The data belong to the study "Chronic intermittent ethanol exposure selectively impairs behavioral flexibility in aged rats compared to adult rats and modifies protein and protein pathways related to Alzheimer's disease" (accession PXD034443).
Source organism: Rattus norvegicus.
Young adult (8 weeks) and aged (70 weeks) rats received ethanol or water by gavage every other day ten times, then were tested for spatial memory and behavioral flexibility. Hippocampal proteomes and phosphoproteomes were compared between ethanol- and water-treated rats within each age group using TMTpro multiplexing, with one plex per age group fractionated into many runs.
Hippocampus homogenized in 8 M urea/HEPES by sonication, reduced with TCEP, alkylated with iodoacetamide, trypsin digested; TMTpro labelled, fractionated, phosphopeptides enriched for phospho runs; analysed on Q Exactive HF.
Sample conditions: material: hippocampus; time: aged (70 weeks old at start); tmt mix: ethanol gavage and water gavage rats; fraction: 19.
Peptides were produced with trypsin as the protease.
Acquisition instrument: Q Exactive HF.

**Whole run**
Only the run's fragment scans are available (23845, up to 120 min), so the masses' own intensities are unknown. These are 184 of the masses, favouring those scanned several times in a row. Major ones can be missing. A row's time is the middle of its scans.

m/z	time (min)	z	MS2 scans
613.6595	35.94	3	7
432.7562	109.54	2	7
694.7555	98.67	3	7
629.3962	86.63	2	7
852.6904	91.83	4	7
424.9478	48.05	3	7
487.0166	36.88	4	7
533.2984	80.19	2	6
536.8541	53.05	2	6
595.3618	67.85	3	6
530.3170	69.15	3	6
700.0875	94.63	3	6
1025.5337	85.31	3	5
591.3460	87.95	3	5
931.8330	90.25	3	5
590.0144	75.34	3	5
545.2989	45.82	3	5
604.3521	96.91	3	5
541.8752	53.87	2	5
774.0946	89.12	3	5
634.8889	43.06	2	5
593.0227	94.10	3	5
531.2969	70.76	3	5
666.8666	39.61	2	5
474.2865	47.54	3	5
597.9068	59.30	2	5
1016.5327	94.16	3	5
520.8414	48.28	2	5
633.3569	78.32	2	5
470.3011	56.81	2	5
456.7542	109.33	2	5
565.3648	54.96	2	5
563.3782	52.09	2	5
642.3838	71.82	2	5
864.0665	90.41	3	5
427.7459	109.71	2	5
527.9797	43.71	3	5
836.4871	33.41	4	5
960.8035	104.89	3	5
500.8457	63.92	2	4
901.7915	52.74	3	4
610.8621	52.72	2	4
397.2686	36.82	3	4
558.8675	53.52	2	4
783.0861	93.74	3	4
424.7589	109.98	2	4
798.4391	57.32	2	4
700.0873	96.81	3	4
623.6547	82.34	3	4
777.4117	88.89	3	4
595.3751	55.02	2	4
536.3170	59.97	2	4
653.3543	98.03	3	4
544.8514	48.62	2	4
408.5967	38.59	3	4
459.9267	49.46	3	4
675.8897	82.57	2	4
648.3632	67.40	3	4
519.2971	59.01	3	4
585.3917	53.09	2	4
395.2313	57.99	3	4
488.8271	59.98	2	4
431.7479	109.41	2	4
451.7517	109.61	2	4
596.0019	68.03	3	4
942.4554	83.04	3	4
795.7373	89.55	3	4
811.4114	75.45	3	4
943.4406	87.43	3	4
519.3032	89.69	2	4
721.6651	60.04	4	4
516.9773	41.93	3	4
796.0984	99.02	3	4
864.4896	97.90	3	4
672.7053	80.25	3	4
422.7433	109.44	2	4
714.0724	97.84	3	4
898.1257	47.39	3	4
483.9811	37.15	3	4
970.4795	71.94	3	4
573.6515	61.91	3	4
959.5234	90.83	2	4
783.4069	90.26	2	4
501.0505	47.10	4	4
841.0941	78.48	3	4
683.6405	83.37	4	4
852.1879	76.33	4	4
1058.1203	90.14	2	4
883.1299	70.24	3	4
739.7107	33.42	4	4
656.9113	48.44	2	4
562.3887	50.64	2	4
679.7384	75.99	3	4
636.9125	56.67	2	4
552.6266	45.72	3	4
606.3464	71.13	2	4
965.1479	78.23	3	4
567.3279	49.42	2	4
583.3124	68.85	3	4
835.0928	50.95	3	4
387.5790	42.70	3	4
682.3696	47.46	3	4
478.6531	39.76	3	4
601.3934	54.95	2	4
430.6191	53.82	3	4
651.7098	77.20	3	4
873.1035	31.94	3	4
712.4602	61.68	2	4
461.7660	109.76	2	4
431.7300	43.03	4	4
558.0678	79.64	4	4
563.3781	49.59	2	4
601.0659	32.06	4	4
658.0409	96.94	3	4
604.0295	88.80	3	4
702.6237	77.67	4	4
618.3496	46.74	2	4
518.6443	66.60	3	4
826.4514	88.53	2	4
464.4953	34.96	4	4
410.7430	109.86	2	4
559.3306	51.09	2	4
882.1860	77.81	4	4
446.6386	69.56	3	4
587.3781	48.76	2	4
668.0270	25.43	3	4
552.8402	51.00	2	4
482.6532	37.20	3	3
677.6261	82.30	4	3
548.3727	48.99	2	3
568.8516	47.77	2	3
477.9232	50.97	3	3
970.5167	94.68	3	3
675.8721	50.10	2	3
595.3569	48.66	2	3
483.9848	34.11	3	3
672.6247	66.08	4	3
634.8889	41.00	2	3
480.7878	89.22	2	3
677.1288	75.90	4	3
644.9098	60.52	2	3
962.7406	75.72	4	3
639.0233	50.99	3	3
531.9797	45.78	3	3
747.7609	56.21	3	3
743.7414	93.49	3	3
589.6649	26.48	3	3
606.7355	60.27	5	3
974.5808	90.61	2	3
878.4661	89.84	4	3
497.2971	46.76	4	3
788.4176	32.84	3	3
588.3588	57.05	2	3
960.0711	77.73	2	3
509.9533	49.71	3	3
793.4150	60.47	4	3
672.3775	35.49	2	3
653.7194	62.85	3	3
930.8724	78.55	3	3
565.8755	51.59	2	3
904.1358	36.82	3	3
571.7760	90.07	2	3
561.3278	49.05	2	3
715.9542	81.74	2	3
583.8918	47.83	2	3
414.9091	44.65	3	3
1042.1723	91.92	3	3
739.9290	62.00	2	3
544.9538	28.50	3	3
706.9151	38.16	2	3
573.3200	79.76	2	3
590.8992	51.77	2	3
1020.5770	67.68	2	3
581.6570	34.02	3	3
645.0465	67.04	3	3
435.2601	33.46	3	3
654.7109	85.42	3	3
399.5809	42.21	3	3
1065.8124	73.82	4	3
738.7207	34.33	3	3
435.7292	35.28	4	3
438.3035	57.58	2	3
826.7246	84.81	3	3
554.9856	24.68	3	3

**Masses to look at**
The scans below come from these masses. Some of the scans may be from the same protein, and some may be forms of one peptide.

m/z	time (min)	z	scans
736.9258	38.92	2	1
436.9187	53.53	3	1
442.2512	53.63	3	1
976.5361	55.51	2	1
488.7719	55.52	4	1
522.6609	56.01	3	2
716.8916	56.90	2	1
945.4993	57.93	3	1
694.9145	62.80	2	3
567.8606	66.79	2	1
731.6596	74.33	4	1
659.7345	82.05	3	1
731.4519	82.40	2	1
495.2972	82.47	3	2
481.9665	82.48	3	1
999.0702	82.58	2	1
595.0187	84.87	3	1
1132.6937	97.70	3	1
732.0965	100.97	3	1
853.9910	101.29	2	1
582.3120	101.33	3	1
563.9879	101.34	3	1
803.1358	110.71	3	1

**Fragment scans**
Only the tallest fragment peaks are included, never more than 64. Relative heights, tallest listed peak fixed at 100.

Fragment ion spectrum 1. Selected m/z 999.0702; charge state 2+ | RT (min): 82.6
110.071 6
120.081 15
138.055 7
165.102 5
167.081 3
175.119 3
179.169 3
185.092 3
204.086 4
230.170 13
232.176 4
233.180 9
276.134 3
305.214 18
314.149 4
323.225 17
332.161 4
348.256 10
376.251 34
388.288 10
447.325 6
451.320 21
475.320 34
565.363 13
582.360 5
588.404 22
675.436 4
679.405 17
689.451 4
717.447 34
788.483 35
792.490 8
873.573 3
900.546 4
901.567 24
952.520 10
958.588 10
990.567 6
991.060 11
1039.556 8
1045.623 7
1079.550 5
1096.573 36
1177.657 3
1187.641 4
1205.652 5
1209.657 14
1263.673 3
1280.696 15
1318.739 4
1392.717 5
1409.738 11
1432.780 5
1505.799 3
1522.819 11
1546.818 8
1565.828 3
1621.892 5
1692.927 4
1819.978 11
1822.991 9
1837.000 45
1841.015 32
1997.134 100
Candidates:
  (+304.21)-AVLEALGSC(+57.02)LNNK(+304.21), 99%
From: Serine hydroxymethyltransferase (Shmt1, Q6TXG7)
Annotation:
451.320,y1
565.363,y2
679.405,y3
792.490,y4
952.520,y5
1039.556,y6
1096.573,y7
1209.657,y8
1280.696,y9
1409.738,y10
1522.819,y11
1621.892,y12
376.251,b1
475.320,b2
588.404,b3
717.447,b4
788.483,b5
901.567,b6
958.588,b7
1045.623,b8
1205.652,b9
1318.739,b10
1432.780,b11
1546.818,b12
1079.550,y7-NH3
1263.673,y9-NH3
1392.717,y10-NH3
1505.799,y11-NH3
1187.641,b9-H2O
348.256,a1
447.325,a2
689.451,a4
873.573,a6
1177.657,a9
1997.134,p
305.214,tag ion

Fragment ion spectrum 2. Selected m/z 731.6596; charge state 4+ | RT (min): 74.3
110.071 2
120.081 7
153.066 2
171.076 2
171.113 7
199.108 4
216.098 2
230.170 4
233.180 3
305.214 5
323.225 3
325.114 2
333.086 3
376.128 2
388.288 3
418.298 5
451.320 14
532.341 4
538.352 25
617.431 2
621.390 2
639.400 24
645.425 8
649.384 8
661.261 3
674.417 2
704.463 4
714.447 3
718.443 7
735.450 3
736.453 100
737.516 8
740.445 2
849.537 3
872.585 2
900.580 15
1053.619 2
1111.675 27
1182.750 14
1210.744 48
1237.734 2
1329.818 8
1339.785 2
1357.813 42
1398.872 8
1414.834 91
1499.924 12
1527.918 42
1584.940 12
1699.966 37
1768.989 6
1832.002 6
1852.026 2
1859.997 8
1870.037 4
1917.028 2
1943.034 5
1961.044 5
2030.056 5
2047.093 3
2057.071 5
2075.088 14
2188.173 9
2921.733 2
Candidates:
  (+304.21)-K(+304.21)YPNVFGIGDC(+57.02)TNLPTSK(+304.21), 99%
From: Sulfide:quinone oxidoreductase, mitochondrial (Sqor, A0A9K3Y7D1)
Annotation:
451.320,y1
538.352,y2
639.400,y3
736.453,y4
849.537,y5
737.516,b1
900.580,b2
1111.675,b4
1210.744,b5
1357.813,b6
1414.834,b7
1527.918,b8
1584.940,b9
1699.966,b10
1859.997,b11
1961.044,b12
2075.088,b13
2188.173,b14
621.390,y3-H2O
718.443,y4-H2O
1943.034,b12-H2O
2057.071,b13-H2O
872.585,a2
1182.750,a5
1329.818,a6
1499.924,a8
1832.002,a11
2047.093,a13
171.113,GI internal
199.108,PT internal
216.098,TN internal
333.086,GDC(+57.02) internal
376.128,C(+57.02)TN internal
120.081,F immonium
305.214,tag ion

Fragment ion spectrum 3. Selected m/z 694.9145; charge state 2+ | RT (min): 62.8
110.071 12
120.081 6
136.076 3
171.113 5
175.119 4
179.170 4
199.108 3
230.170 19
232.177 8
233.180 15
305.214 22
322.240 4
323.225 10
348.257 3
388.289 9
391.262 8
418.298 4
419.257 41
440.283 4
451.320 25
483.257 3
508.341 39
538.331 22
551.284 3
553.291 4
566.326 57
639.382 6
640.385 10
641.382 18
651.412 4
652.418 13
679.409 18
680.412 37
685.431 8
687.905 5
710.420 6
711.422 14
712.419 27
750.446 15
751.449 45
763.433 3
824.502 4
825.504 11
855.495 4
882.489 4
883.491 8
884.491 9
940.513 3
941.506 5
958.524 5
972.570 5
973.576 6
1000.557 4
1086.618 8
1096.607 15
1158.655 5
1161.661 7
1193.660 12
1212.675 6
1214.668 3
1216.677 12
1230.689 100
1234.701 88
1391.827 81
Candidates:
  (+304.21)-NFIAMGK(+304.21), 99%
From: BAR/IMD domain-containing adapter protein 2 (Baiap2, Q6GMN2)
Annotation:
451.320,y1
508.341,y2
639.382,y3
710.420,y4
419.257,b1
566.326,b2
679.409,b3
750.446,b4
391.262,a1
538.331,a2
651.412,a3
120.081,F immonium
305.214,tag ion

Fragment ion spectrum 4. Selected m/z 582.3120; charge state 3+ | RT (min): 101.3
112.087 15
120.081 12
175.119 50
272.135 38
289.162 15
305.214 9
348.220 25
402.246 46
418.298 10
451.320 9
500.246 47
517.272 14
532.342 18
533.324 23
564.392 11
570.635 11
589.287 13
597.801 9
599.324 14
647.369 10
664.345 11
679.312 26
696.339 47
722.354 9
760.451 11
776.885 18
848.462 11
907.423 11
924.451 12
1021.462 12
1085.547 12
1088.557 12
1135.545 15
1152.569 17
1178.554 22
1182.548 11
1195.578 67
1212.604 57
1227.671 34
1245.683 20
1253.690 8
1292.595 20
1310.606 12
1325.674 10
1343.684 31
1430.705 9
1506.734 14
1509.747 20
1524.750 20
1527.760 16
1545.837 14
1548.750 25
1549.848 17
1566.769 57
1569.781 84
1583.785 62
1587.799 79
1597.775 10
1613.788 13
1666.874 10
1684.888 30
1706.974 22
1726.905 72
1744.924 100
Candidates: no peptide assigned

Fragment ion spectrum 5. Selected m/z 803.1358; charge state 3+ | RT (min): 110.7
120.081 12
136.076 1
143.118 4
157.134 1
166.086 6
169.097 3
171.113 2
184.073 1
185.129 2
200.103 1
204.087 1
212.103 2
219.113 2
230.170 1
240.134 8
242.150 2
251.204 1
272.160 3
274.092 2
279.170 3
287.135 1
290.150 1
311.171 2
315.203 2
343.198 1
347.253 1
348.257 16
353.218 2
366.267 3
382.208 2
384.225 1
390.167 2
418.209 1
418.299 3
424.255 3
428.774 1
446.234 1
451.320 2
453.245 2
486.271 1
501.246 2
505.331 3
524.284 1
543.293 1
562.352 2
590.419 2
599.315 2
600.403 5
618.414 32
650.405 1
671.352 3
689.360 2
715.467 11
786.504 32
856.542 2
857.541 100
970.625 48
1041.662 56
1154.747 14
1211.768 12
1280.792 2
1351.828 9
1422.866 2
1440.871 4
Candidates:
  (+304.21)-LSIPAALALGSAALGAAFATGLF, 99%
From: Catechol-O-methyltransferase domain containing 1 (Predicted), isoform CRA_b (Comtd1_predicted, A6KKT6)
Annotation:
166.086,y1
279.170,y2
418.299,b1
505.331,b2
618.414,b3
715.467,b4
786.504,b5
857.541,b6
970.625,b7
1041.662,b8
1154.747,b9
1211.768,b10
1440.871,b13
600.403,b3-H2O
1280.792,b11-H2O
1351.828,b12-H2O
1422.866,b13-H2O
590.419,a3
143.118,LG-CO internal
157.134,AL-CO internal
169.097,PA internal
171.113,LG internal
185.129,AL internal
200.103,GAA internal
219.113,AF internal
240.134,PAA internal
242.150,ALG internal
272.160,TGL internal
287.135,GSAA internal
290.150,AAF internal
343.198,SAAL internal
353.218,IPAA internal
424.255,PAALA internal
120.081,F immonium

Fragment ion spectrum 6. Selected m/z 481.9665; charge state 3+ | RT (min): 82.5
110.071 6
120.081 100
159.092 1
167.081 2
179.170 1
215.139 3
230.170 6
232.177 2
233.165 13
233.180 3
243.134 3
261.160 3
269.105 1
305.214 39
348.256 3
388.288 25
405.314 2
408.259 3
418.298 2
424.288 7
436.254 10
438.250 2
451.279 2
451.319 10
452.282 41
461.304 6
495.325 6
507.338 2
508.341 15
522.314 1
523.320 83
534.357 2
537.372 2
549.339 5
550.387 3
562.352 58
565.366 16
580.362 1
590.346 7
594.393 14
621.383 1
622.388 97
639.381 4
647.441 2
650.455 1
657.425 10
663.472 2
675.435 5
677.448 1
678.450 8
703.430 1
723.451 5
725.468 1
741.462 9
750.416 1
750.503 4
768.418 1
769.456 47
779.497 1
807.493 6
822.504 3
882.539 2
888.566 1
Candidates:
  (+304.21)-FAVFIE(-18.01)K(+304.21), 90%
From: Alpha-internexin (Ina, P23565)
Annotation:
451.319,y1
562.352,y2
675.435,y3
822.504,y4
452.282,b1
523.320,b2
622.388,b3
769.456,b4
882.539,b5
657.425,y3-H2O
424.288,a1
495.325,a2
594.393,a3
741.462,a4
233.165,FI-CO internal
261.160,FI internal
120.081,F immonium
305.214,tag ion

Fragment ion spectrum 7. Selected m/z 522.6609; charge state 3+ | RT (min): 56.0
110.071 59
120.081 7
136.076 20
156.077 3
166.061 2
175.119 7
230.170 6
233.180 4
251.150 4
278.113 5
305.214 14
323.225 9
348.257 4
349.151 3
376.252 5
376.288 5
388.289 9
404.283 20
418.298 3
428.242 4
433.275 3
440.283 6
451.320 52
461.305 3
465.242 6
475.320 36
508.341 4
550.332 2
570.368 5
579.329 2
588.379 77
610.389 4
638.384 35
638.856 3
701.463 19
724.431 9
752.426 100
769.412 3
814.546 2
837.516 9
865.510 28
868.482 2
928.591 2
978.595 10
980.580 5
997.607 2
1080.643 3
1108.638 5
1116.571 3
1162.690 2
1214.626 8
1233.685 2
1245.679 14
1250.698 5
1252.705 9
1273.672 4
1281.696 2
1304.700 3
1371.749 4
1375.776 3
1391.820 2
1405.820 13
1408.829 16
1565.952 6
Candidates:
  (+304.21)-VAYNILHK(+304.21), 99%
From: Disco-interacting protein 2 homolog C (Dip2c, D3ZZB0)
Annotation:
451.320,y1
588.379,y2
701.463,y3
814.546,y4
928.591,y5
1162.690,y7
404.283,b1
475.320,b2
638.384,b3
752.426,b4
865.510,b5
978.595,b6
570.368,y2-H2O
376.288,a1
610.389,a3
724.431,a4
837.516,a5
251.150,LH internal
278.113,YN internal
349.151,AYN internal
110.071,H immonium
136.076,Y immonium
305.214,tag ion

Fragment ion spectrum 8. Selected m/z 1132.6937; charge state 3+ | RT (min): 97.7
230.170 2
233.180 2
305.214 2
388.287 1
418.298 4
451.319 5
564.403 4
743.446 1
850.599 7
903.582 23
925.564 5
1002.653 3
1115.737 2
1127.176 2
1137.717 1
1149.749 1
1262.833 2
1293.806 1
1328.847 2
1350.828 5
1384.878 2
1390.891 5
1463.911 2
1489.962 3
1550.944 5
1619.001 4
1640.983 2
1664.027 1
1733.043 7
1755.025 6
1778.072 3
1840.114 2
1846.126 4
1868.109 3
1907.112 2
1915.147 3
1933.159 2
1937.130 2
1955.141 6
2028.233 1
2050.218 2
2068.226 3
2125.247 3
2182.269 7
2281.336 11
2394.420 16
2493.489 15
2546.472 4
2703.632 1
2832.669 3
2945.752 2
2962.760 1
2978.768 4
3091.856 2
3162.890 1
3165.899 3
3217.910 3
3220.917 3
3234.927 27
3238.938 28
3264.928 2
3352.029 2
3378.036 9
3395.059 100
Candidates: none found

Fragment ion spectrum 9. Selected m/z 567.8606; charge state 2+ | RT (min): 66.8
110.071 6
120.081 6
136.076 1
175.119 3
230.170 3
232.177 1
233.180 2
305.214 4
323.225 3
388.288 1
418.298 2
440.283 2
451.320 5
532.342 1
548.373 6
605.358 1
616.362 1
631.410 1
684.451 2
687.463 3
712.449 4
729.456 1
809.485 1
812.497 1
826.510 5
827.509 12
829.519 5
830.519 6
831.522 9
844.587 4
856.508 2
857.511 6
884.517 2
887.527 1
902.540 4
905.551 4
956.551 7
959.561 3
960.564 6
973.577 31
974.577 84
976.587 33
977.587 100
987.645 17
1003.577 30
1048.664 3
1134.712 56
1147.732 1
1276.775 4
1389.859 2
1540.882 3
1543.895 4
Candidates: not identified

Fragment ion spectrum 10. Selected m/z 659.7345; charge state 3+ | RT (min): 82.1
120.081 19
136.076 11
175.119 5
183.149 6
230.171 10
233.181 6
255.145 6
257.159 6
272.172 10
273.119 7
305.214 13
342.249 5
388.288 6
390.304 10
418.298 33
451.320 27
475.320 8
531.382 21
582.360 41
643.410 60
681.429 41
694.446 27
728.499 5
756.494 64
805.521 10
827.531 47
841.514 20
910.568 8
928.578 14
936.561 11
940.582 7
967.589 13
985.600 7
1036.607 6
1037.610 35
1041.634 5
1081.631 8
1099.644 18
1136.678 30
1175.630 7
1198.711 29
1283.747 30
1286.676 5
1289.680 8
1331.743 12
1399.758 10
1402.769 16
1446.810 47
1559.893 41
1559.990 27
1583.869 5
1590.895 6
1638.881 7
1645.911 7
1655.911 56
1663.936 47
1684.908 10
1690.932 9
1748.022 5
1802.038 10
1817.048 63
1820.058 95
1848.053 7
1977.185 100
Candidates:
  (+304.21)-IIYFVTMTK(+304.21)PR, 99%
From: NADH-ubiquinone oxidoreductase chain 5 (Mt-nd5, P11661)
Annotation:
175.119,y1
272.172,y2
805.521,y4
936.561,y5
1037.610,y6
1136.678,y7
1283.747,y8
1446.810,y9
1559.893,y10
418.298,b1
531.382,b2
694.446,b3
841.514,b4
940.582,b5
1041.634,b6
255.145,y2-NH3
390.304,a1
1977.185,p
120.081,F immonium
136.076,Y immonium
305.214,tag ion

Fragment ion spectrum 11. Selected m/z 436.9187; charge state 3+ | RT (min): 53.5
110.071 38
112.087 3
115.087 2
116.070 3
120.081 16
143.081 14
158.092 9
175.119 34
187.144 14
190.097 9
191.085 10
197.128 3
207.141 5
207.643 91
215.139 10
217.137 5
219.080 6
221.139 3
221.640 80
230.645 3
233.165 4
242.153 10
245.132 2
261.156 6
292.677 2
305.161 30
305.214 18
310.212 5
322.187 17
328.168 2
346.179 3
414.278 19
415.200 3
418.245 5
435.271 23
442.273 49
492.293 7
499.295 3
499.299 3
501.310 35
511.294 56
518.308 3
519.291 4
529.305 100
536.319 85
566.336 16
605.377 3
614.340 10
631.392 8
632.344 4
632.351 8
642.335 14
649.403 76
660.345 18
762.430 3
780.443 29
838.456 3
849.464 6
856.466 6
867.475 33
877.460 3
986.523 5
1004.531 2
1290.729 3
Candidates:
  (+304.21)-HSMLTIFR, 99%
From: 1-acyl-sn-glycerol-3-phosphate acyltransferase (Agpat1, F7EQT9)
Annotation:
175.119,y1
322.187,y2
435.271,y3
536.319,y4
649.403,y5
217.137,y5(3+)
780.443,y6
867.475,y7
442.273,b1
221.640,b1(2+)
529.305,b2
660.345,b3
158.092,y1-NH3
305.161,y2-NH3
418.245,y3-NH3
518.308,y4-H2O
519.291,y4-NH3
631.392,y5-H2O
762.430,y6-H2O
849.464,y7-H2O
511.294,b2-H2O
642.335,b3-H2O
856.466,b5-H2O
414.278,a1
501.310,a2
632.351,a3
187.144,LT-CO internal
191.085,SM-CO internal
197.128,LT-H2O internal
215.139,LT internal
219.080,SM internal
245.132,ML internal
328.168,MLT-H2O internal
346.179,MLT internal
110.071,H immonium
112.087,R-NH3 immonium
120.081,F immonium
305.214,tag ion

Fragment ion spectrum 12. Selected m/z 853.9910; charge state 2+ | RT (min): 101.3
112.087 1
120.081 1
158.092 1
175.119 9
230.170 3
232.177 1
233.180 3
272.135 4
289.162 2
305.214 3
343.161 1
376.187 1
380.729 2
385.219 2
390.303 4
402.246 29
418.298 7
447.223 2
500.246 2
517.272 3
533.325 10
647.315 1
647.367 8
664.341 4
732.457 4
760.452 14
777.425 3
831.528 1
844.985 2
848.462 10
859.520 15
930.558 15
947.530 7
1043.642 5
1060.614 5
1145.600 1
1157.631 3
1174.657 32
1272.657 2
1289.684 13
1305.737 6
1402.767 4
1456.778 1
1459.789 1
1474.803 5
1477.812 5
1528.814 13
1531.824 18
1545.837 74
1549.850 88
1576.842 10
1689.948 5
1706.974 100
Candidates:
  (+304.21)-LDNLVAIFDINR, 99%
From: Transketolase (Tkt, P50137)
Annotation:
175.119,y1
289.162,y2
402.246,y3
517.272,y4
664.341,y5
777.425,y6
848.462,y7
947.530,y8
1060.614,y9
1174.657,y10
1289.684,y11
418.298,b1
533.325,b2
647.367,b3
760.452,b4
859.520,b5
930.558,b6
1043.642,b7
1305.737,b9
158.092,y1-NH3
272.135,y2-NH3
385.219,y3-NH3
500.246,y4-NH3
647.315,y5-NH3
1157.631,y10-NH3
1272.657,y11-NH3
390.303,a1
732.457,a4
831.528,a5
844.985,p-H2O(2+)
1706.974,p
343.161,DNL internal
376.187,IFD internal
447.223,AIFD internal
112.087,R-NH3 immonium
120.081,F immonium
305.214,tag ion

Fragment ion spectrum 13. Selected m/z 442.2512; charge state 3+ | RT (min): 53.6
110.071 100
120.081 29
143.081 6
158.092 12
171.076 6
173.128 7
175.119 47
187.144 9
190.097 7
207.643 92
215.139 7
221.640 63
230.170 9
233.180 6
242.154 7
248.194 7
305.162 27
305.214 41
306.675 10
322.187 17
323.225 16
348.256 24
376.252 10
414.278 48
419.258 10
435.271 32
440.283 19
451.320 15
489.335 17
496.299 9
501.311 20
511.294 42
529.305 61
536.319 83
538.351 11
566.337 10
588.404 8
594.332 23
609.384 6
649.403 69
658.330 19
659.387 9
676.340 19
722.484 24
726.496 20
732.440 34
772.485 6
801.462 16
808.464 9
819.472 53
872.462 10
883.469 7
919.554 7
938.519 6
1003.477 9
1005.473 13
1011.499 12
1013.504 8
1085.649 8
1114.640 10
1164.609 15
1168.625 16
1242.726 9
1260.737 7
Relative to scan 11, the neutral mass is about 16.00 Da heavier. Recurring here: scan 11's b1(2+), b2, y1, y2, y3, y4 and y5. Shifted by that mass: scan 11's b3 to 676.340, y7 to 883.469.
Candidates:
  (+304.21)-HSM(+15.99)LTIFR, 99%
From: 1-acyl-sn-glycerol-3-phosphate acyltransferase (Agpat1, F7EQT9)
Annotation:
175.119,y1
322.187,y2
435.271,y3
536.319,y4
649.403,y5
883.469,y7
221.640,b1(2+)
529.305,b2
676.340,b3
158.092,y1-NH3
305.162,y2-NH3
732.440,y6-CH4SO
819.472,y7-CH4SO
511.294,b2-H2O
658.330,b3-H2O
872.462,b5-H2O
414.278,a1
501.311,a2
187.144,LT-CO internal
215.139,LT internal
110.071,H immonium
120.081,F immonium
305.214,tag ion

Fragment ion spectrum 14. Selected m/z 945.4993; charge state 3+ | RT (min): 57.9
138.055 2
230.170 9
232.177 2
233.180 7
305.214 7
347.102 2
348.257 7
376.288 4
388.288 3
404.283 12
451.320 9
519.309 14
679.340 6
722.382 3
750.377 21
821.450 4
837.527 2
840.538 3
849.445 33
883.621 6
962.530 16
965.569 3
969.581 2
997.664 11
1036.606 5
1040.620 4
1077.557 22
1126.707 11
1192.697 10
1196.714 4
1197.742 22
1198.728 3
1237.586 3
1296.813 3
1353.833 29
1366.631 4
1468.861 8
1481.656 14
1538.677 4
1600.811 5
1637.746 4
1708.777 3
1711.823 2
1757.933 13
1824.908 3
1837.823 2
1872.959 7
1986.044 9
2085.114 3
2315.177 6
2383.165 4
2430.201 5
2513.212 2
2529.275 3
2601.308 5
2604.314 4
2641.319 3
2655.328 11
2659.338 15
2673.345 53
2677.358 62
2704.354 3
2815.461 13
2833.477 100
Candidates:
  (+304.21)-VDC(+57.02)AVLDC(+57.02)EDGVAENK(+304.21)K(+304.21), 99%
From: Citramalyl-CoA lyase, mitochondrial (Clybl, Q5I0K3)
Annotation:
451.320,y1
883.621,y2
997.664,y3
1126.707,y4
1197.742,y5
1296.813,y6
1353.833,y7
1468.861,y8
1757.933,y10
1872.959,y11
1986.044,y12
2085.114,y13
404.283,b1
519.309,b2
679.340,b3
750.377,b4
849.445,b5
962.530,b6
1077.557,b7
1237.586,b8
1366.631,b9
1481.656,b10
1538.677,b11
1637.746,b12
1708.777,b13
1837.823,b14
376.288,a1
722.382,a4
821.450,a5
347.102,DC(+57.02)A internal
305.214,tag ion

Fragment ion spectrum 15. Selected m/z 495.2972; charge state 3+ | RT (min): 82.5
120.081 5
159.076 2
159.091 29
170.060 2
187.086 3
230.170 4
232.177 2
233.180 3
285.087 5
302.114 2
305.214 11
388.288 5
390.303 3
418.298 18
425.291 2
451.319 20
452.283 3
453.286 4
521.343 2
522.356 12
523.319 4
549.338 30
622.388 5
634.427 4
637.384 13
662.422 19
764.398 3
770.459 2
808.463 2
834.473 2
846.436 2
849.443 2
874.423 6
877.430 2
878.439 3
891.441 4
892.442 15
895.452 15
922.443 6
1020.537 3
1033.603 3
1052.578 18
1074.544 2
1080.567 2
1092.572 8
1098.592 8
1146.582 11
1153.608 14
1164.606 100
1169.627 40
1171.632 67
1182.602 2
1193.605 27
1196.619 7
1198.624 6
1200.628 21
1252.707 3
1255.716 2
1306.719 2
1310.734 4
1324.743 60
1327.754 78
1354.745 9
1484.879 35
Candidates:
  (+304.21)-LMPSTQAK(+304.21), 40%
  (+304.21)-FAVFIEK(+304.21) + a sodium ion in place of a proton (+21.982 Da) (site open), 10%
Annotation (best match):
451.319,y1
522.356,y2
418.298,b1
549.338,b2
834.473,b5
390.303,a1
521.343,a2
305.214,tag ion

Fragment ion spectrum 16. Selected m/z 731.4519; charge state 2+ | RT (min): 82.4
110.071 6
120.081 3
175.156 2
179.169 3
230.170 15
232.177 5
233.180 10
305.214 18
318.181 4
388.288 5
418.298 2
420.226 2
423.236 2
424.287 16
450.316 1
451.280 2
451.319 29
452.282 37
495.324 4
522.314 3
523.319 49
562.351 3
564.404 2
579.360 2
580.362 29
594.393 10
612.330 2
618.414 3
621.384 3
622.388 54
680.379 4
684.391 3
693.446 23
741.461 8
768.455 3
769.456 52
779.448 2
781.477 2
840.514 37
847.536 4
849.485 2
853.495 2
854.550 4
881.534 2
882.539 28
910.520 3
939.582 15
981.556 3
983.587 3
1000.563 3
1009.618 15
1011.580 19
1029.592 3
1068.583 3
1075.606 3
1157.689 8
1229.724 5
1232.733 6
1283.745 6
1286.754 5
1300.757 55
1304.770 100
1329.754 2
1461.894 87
Compared with scan 6, the neutral mass is about 18.01 Da heavier. Shared peaks include scan 6's b1, b2, b3, b4, b5 and y1. Moved by the same mass: that scan's y2 to 580.362, y3 to 693.446, y4 to 840.514.
Candidates:
  (+304.21)-FAVFIEK(+304.21), 99%
From: Alpha-internexin (Ina, P23565)
Annotation:
451.319,y1
580.362,y2
693.446,y3
840.514,y4
939.582,y5
452.282,b1
523.319,b2
622.388,b3
769.456,b4
882.539,b5
1011.580,b6
562.351,y2-H2O
424.287,a1
495.324,a2
594.393,a3
741.461,a4
854.550,a5
983.587,a6
1461.894,p
318.181,AVF internal
120.081,F immonium
305.214,tag ion
Further peaks fit a co-eluting peptide: (+304.21)-ITVYEALNHPWLK(+304.21), charge 3, m/z 731.43; its peaks: y2 564.404, b3 618.414, b4 781.477, y4 847.536, b5 910.520, b6 981.556

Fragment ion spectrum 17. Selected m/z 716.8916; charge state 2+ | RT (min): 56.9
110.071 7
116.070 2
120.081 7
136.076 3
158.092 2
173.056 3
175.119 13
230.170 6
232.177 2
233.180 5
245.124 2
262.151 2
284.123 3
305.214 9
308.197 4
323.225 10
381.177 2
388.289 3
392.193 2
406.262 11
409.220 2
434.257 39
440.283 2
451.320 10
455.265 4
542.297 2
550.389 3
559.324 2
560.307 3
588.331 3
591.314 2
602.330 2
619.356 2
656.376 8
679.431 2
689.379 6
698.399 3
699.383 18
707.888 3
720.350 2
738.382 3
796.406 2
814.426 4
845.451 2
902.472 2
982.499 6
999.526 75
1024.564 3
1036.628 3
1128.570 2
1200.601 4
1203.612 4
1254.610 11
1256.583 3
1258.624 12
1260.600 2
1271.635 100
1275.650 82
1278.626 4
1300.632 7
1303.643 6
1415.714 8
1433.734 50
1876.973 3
Candidates:
  (+304.21)-EPGEPPLFSR, 99%
From: Striated muscle-specific serine/threonine-protein kinase (Speg, Q63638)
Annotation:
175.119,y1
262.151,y2
409.220,y3
619.356,y5
845.451,y7
902.472,y8
999.526,y9
434.257,b1
588.331,b3
814.426,b5
1024.564,b7
158.092,y1-NH3
245.124,y2-NH3
392.193,y3-NH3
602.330,y5-NH3
698.399,y6-H2O
699.383,y6-NH3
982.499,y9-NH3
406.262,a1
707.888,p-H2O(2+)
284.123,PGE internal
308.197,PPL internal
381.177,PGEP internal
455.265,PPLF internal
542.297,PPLFS internal
591.314,PGEPPL internal
120.081,F immonium
305.214,tag ion

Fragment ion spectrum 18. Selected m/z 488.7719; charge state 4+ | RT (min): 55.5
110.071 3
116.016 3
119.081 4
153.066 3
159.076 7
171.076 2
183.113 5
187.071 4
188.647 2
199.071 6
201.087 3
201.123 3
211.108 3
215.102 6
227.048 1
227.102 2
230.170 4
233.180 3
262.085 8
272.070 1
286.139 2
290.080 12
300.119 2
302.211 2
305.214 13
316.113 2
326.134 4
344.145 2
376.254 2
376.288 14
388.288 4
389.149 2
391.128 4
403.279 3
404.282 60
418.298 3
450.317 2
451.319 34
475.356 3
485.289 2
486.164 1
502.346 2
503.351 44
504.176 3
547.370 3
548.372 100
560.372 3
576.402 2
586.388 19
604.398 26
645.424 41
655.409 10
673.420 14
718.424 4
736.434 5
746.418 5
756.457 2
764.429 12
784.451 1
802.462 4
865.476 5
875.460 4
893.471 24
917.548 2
Candidates:
  (+304.21)-VVTC(+57.02)EVDAEPPK(+304.21), 99%
From: Catechol-O-methyltransferase domain containing 1 (Predicted), isoform CRA_b (Comtd1_predicted, A6KKT6)
Annotation:
451.319,y1
548.372,y2
645.424,y3
404.282,b1
503.351,b2
604.398,b3
764.429,b4
893.471,b5
756.457,y4-H2O
586.388,b3-H2O
746.418,b4-H2O
875.460,b5-H2O
376.288,a1
475.356,a2
576.402,a3
736.434,a4
865.476,a5
159.076,DA-CO internal
183.113,VT-H2O internal
187.071,DA internal
201.087,AE internal
201.123,VT internal
215.102,VD internal
227.102,EP internal
262.085,TC(+57.02) internal
272.070,C(+57.02)E-H2O internal
286.139,VDA internal
290.080,C(+57.02)E internal
316.113,DAE internal
326.134,EVD-H2O internal
344.145,EVD internal
389.149,C(+57.02)EV internal
391.128,TC(+57.02)E internal
504.176,C(+57.02)EVD internal
305.214,tag ion

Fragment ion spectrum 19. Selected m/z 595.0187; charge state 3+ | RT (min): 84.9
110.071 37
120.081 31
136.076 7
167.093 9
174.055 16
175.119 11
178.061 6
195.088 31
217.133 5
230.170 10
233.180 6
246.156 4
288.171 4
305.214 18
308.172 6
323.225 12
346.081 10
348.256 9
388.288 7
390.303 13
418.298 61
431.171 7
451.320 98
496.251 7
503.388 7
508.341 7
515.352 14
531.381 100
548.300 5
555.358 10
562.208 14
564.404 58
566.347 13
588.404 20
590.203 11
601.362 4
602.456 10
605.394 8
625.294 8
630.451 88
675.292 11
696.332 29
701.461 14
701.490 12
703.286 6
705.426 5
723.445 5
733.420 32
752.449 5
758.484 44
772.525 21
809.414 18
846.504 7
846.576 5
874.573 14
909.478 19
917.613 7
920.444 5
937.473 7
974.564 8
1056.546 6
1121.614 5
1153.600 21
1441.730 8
Candidates:
  (+304.21)-LIVPFC(+47.98)GHIK(+304.21), 90%
From: Galectin (Lgalsl, B4F7A3)
Annotation:
451.320,y1
564.404,y2
701.461,y3
758.484,y4
909.478,y5
1056.546,y6
1153.600,y7
418.298,b1
531.381,b2
630.451,b3
874.573,b5
390.303,a1
503.388,a2
602.456,a3
846.576,a5
167.093,GH-CO internal
195.088,GH internal
308.172,GHI internal
346.081,C(+47.98)GH internal
590.203,PFC(+47.98)GH internal
703.286,PFC(+47.98)GHI internal
110.071,H immonium
120.081,F immonium
305.214,tag ion

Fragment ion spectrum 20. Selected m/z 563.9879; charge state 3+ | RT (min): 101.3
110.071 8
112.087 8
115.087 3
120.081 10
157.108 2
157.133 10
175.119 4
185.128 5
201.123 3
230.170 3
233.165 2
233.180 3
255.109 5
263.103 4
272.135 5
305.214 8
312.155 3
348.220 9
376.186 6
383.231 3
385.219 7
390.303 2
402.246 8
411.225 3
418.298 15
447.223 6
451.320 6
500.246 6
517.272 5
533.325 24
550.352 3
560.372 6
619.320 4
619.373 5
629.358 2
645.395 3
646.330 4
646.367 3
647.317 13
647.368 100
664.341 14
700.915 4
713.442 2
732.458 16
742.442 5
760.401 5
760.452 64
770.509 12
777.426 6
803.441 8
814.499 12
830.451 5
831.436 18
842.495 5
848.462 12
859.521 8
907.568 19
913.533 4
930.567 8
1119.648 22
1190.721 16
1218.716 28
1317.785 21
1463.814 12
Candidates: no confident match

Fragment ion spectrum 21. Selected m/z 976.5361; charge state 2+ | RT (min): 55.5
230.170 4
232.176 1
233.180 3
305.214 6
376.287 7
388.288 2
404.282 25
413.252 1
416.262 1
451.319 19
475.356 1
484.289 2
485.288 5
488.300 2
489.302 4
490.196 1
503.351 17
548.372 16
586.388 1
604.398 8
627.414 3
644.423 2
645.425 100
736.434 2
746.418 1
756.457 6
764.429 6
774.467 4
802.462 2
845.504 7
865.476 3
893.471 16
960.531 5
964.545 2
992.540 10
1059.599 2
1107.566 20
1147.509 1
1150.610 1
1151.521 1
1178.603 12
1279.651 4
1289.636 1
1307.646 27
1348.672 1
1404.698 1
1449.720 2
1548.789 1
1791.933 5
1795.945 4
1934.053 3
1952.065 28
Same neutral mass as scan 18, at another charge and at about the same time. Recurring here: scan 18's b1, b2, b3, b4, b5, y1, y2 and y3.
Candidates:
  (+304.21)-VVTC(+57.02)EVDAEPPK(+304.21), 99%
From: Catechol-O-methyltransferase domain containing 1 (Predicted), isoform CRA_b (Comtd1_predicted, A6KKT6)
Annotation:
451.319,y1
548.372,y2
645.425,y3
774.467,y4
845.504,y5
960.531,y6
1059.599,y7
1348.672,y9
1449.720,y10
1548.789,y11
404.282,b1
503.351,b2
604.398,b3
764.429,b4
893.471,b5
992.540,b6
1107.566,b7
1178.603,b8
1307.646,b9
1404.698,b10
627.414,y3-H2O
756.457,y4-H2O
586.388,b3-H2O
746.418,b4-H2O
1289.636,b9-H2O
376.287,a1
475.356,a2
736.434,a4
865.476,a5
964.545,a6
1150.610,a8
1279.651,a9
1952.065,p
490.196,VTC(+57.02)E internal
305.214,tag ion

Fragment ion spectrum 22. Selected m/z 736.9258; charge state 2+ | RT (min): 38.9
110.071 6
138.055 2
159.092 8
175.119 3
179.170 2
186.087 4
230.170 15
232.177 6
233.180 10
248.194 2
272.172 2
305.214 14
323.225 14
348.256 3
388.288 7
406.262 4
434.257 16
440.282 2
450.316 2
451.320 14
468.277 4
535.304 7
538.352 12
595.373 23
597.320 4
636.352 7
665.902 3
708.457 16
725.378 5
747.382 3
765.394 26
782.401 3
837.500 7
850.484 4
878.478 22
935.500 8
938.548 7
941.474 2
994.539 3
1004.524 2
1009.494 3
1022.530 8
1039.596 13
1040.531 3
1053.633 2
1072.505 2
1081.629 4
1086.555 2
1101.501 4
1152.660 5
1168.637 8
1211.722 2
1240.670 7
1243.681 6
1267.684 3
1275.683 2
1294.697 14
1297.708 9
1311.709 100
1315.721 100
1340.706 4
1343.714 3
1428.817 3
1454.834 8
Candidates:
  (+304.21)-ETTELGSK(+304.21), 99%
From: Astrotactin-2 (Astn2, A0A096MK06)
Annotation:
451.320,y1
538.352,y2
595.373,y3
708.457,y4
837.500,y5
938.548,y6
1039.596,y7
434.257,b1
535.304,b2
636.352,b3
765.394,b4
878.478,b5
935.500,b6
1022.530,b7
747.382,b4-H2O
1004.524,b7-H2O
406.262,a1
850.484,a5
994.539,a7
305.214,tag ion

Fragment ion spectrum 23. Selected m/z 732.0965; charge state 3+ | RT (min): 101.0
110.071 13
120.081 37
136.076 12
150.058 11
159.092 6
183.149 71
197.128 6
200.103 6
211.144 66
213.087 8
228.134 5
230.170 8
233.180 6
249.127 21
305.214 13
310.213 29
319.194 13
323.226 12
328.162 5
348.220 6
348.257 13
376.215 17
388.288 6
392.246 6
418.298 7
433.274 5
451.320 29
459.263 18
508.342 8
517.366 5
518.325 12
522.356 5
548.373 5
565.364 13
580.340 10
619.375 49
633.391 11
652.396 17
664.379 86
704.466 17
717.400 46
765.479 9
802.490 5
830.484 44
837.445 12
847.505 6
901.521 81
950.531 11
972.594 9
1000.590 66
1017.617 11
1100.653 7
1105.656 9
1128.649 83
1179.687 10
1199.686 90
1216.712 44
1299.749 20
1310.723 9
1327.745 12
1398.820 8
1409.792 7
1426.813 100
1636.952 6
Candidates:
  (+304.21)-GAFHLAVQAQVPIVPIVM, 99%
From: 1-acyl-sn-glycerol-3-phosphate acyltransferase (Agpat1, F7EQT9)
Annotation:
150.058,y1
249.127,y2
459.263,y4
433.274,b2
580.340,b3
717.400,b4
830.484,b5
901.521,b6
1000.590,b7
1128.649,b8
1199.686,b9
1327.745,b10
664.379,b10(2+)
1426.813,b11
1636.952,b13
1310.723,b10-NH3
1409.792,b11-NH3
802.490,a5
972.594,a7
1100.653,a8
1299.749,a10
1398.820,a11
183.149,PI-CO internal
197.128,VP internal
200.103,QA internal
211.144,PI internal
228.134,VQ internal
310.213,VPI internal
328.162,QAQ internal
110.071,H immonium
120.081,F immonium
305.214,tag ion

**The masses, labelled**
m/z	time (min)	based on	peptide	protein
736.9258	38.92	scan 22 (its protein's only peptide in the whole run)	(+304.21)-ETTELGSK(+304.21)	Astn2 (rests on one peptide)
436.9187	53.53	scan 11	(+304.21)-HSMLTIFR	Agpat1
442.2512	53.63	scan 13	(+304.21)-HSM(+15.99)LTIFR	Agpat1
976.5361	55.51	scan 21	(+304.21)-VVTC(+57.02)EVDAEPPK(+304.21)	Catechol-O-methyltransferase domain containing 1 (Predicted), isoform CRA_b (A6KKT6)
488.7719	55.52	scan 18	(+304.21)-VVTC(+57.02)EVDAEPPK(+304.21)	Catechol-O-methyltransferase domain containing 1 (Predicted), isoform CRA_b (A6KKT6)
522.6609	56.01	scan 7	(+304.21)-VAYNILHK(+304.21)	Dip2c
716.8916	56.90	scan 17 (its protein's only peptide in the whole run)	(+304.21)-EPGEPPLFSR	Speg (rests on one peptide)
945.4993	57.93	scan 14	(+304.21)-VDC(+57.02)AVLDC(+57.02)EDGVAENK(+304.21)K(+304.21)	Clybl
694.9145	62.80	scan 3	(+304.21)-NFIAMGK(+304.21)	Baiap2
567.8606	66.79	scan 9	unassigned	-
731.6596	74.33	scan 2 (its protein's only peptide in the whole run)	(+304.21)-K(+304.21)YPNVFGIGDC(+57.02)TNLPTSK(+304.21)	Sqor (rests on one peptide)
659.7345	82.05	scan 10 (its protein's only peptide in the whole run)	(+304.21)-IIYFVTMTK(+304.21)PR	Mt-nd5 (rests on one peptide)
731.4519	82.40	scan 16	(+304.21)-FAVFIEK(+304.21)	Ina
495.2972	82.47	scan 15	(+304.21)-LMPSTQAK(+304.21) (only a guess)	-
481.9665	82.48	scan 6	(+304.21)-FAVFIE(-18.01)K(+304.21)	Ina
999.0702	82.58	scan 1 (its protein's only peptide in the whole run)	(+304.21)-AVLEALGSC(+57.02)LNNK(+304.21)	Shmt1 (rests on one peptide)
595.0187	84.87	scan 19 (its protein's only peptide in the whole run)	(+304.21)-LIVPFC(+47.98)GHIK(+304.21)	Lgalsl (rests on one peptide)
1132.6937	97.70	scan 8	unassigned	-
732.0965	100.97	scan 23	(+304.21)-GAFHLAVQAQVPIVPIVM	Agpat1
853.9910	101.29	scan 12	(+304.21)-LDNLVAIFDINR	Tkt
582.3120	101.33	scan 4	unassigned	-
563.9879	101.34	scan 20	unassigned	-
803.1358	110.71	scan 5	(+304.21)-LSIPAALALGSAALGAAFATGLF	Catechol-O-methyltransferase domain containing 1 (Predicted), isoform CRA_b (A6KKT6)

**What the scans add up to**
- Scans 5, 18 and 21: 2 peptides of Catechol-O-methyltransferase domain containing 1 (Predicted), isoform CRA_b (Comtd1_predicted, A6KKT6). These scans cover residues 8-30 and 130-141 of its 167 residues.
- Scans 11, 13 and 23: 2 peptides of 1-acyl-sn-glycerol-3-phosphate acyltransferase (Agpat1, F7EQT9). These scans cover residues 274-291 and 337-344 of its 368 residues.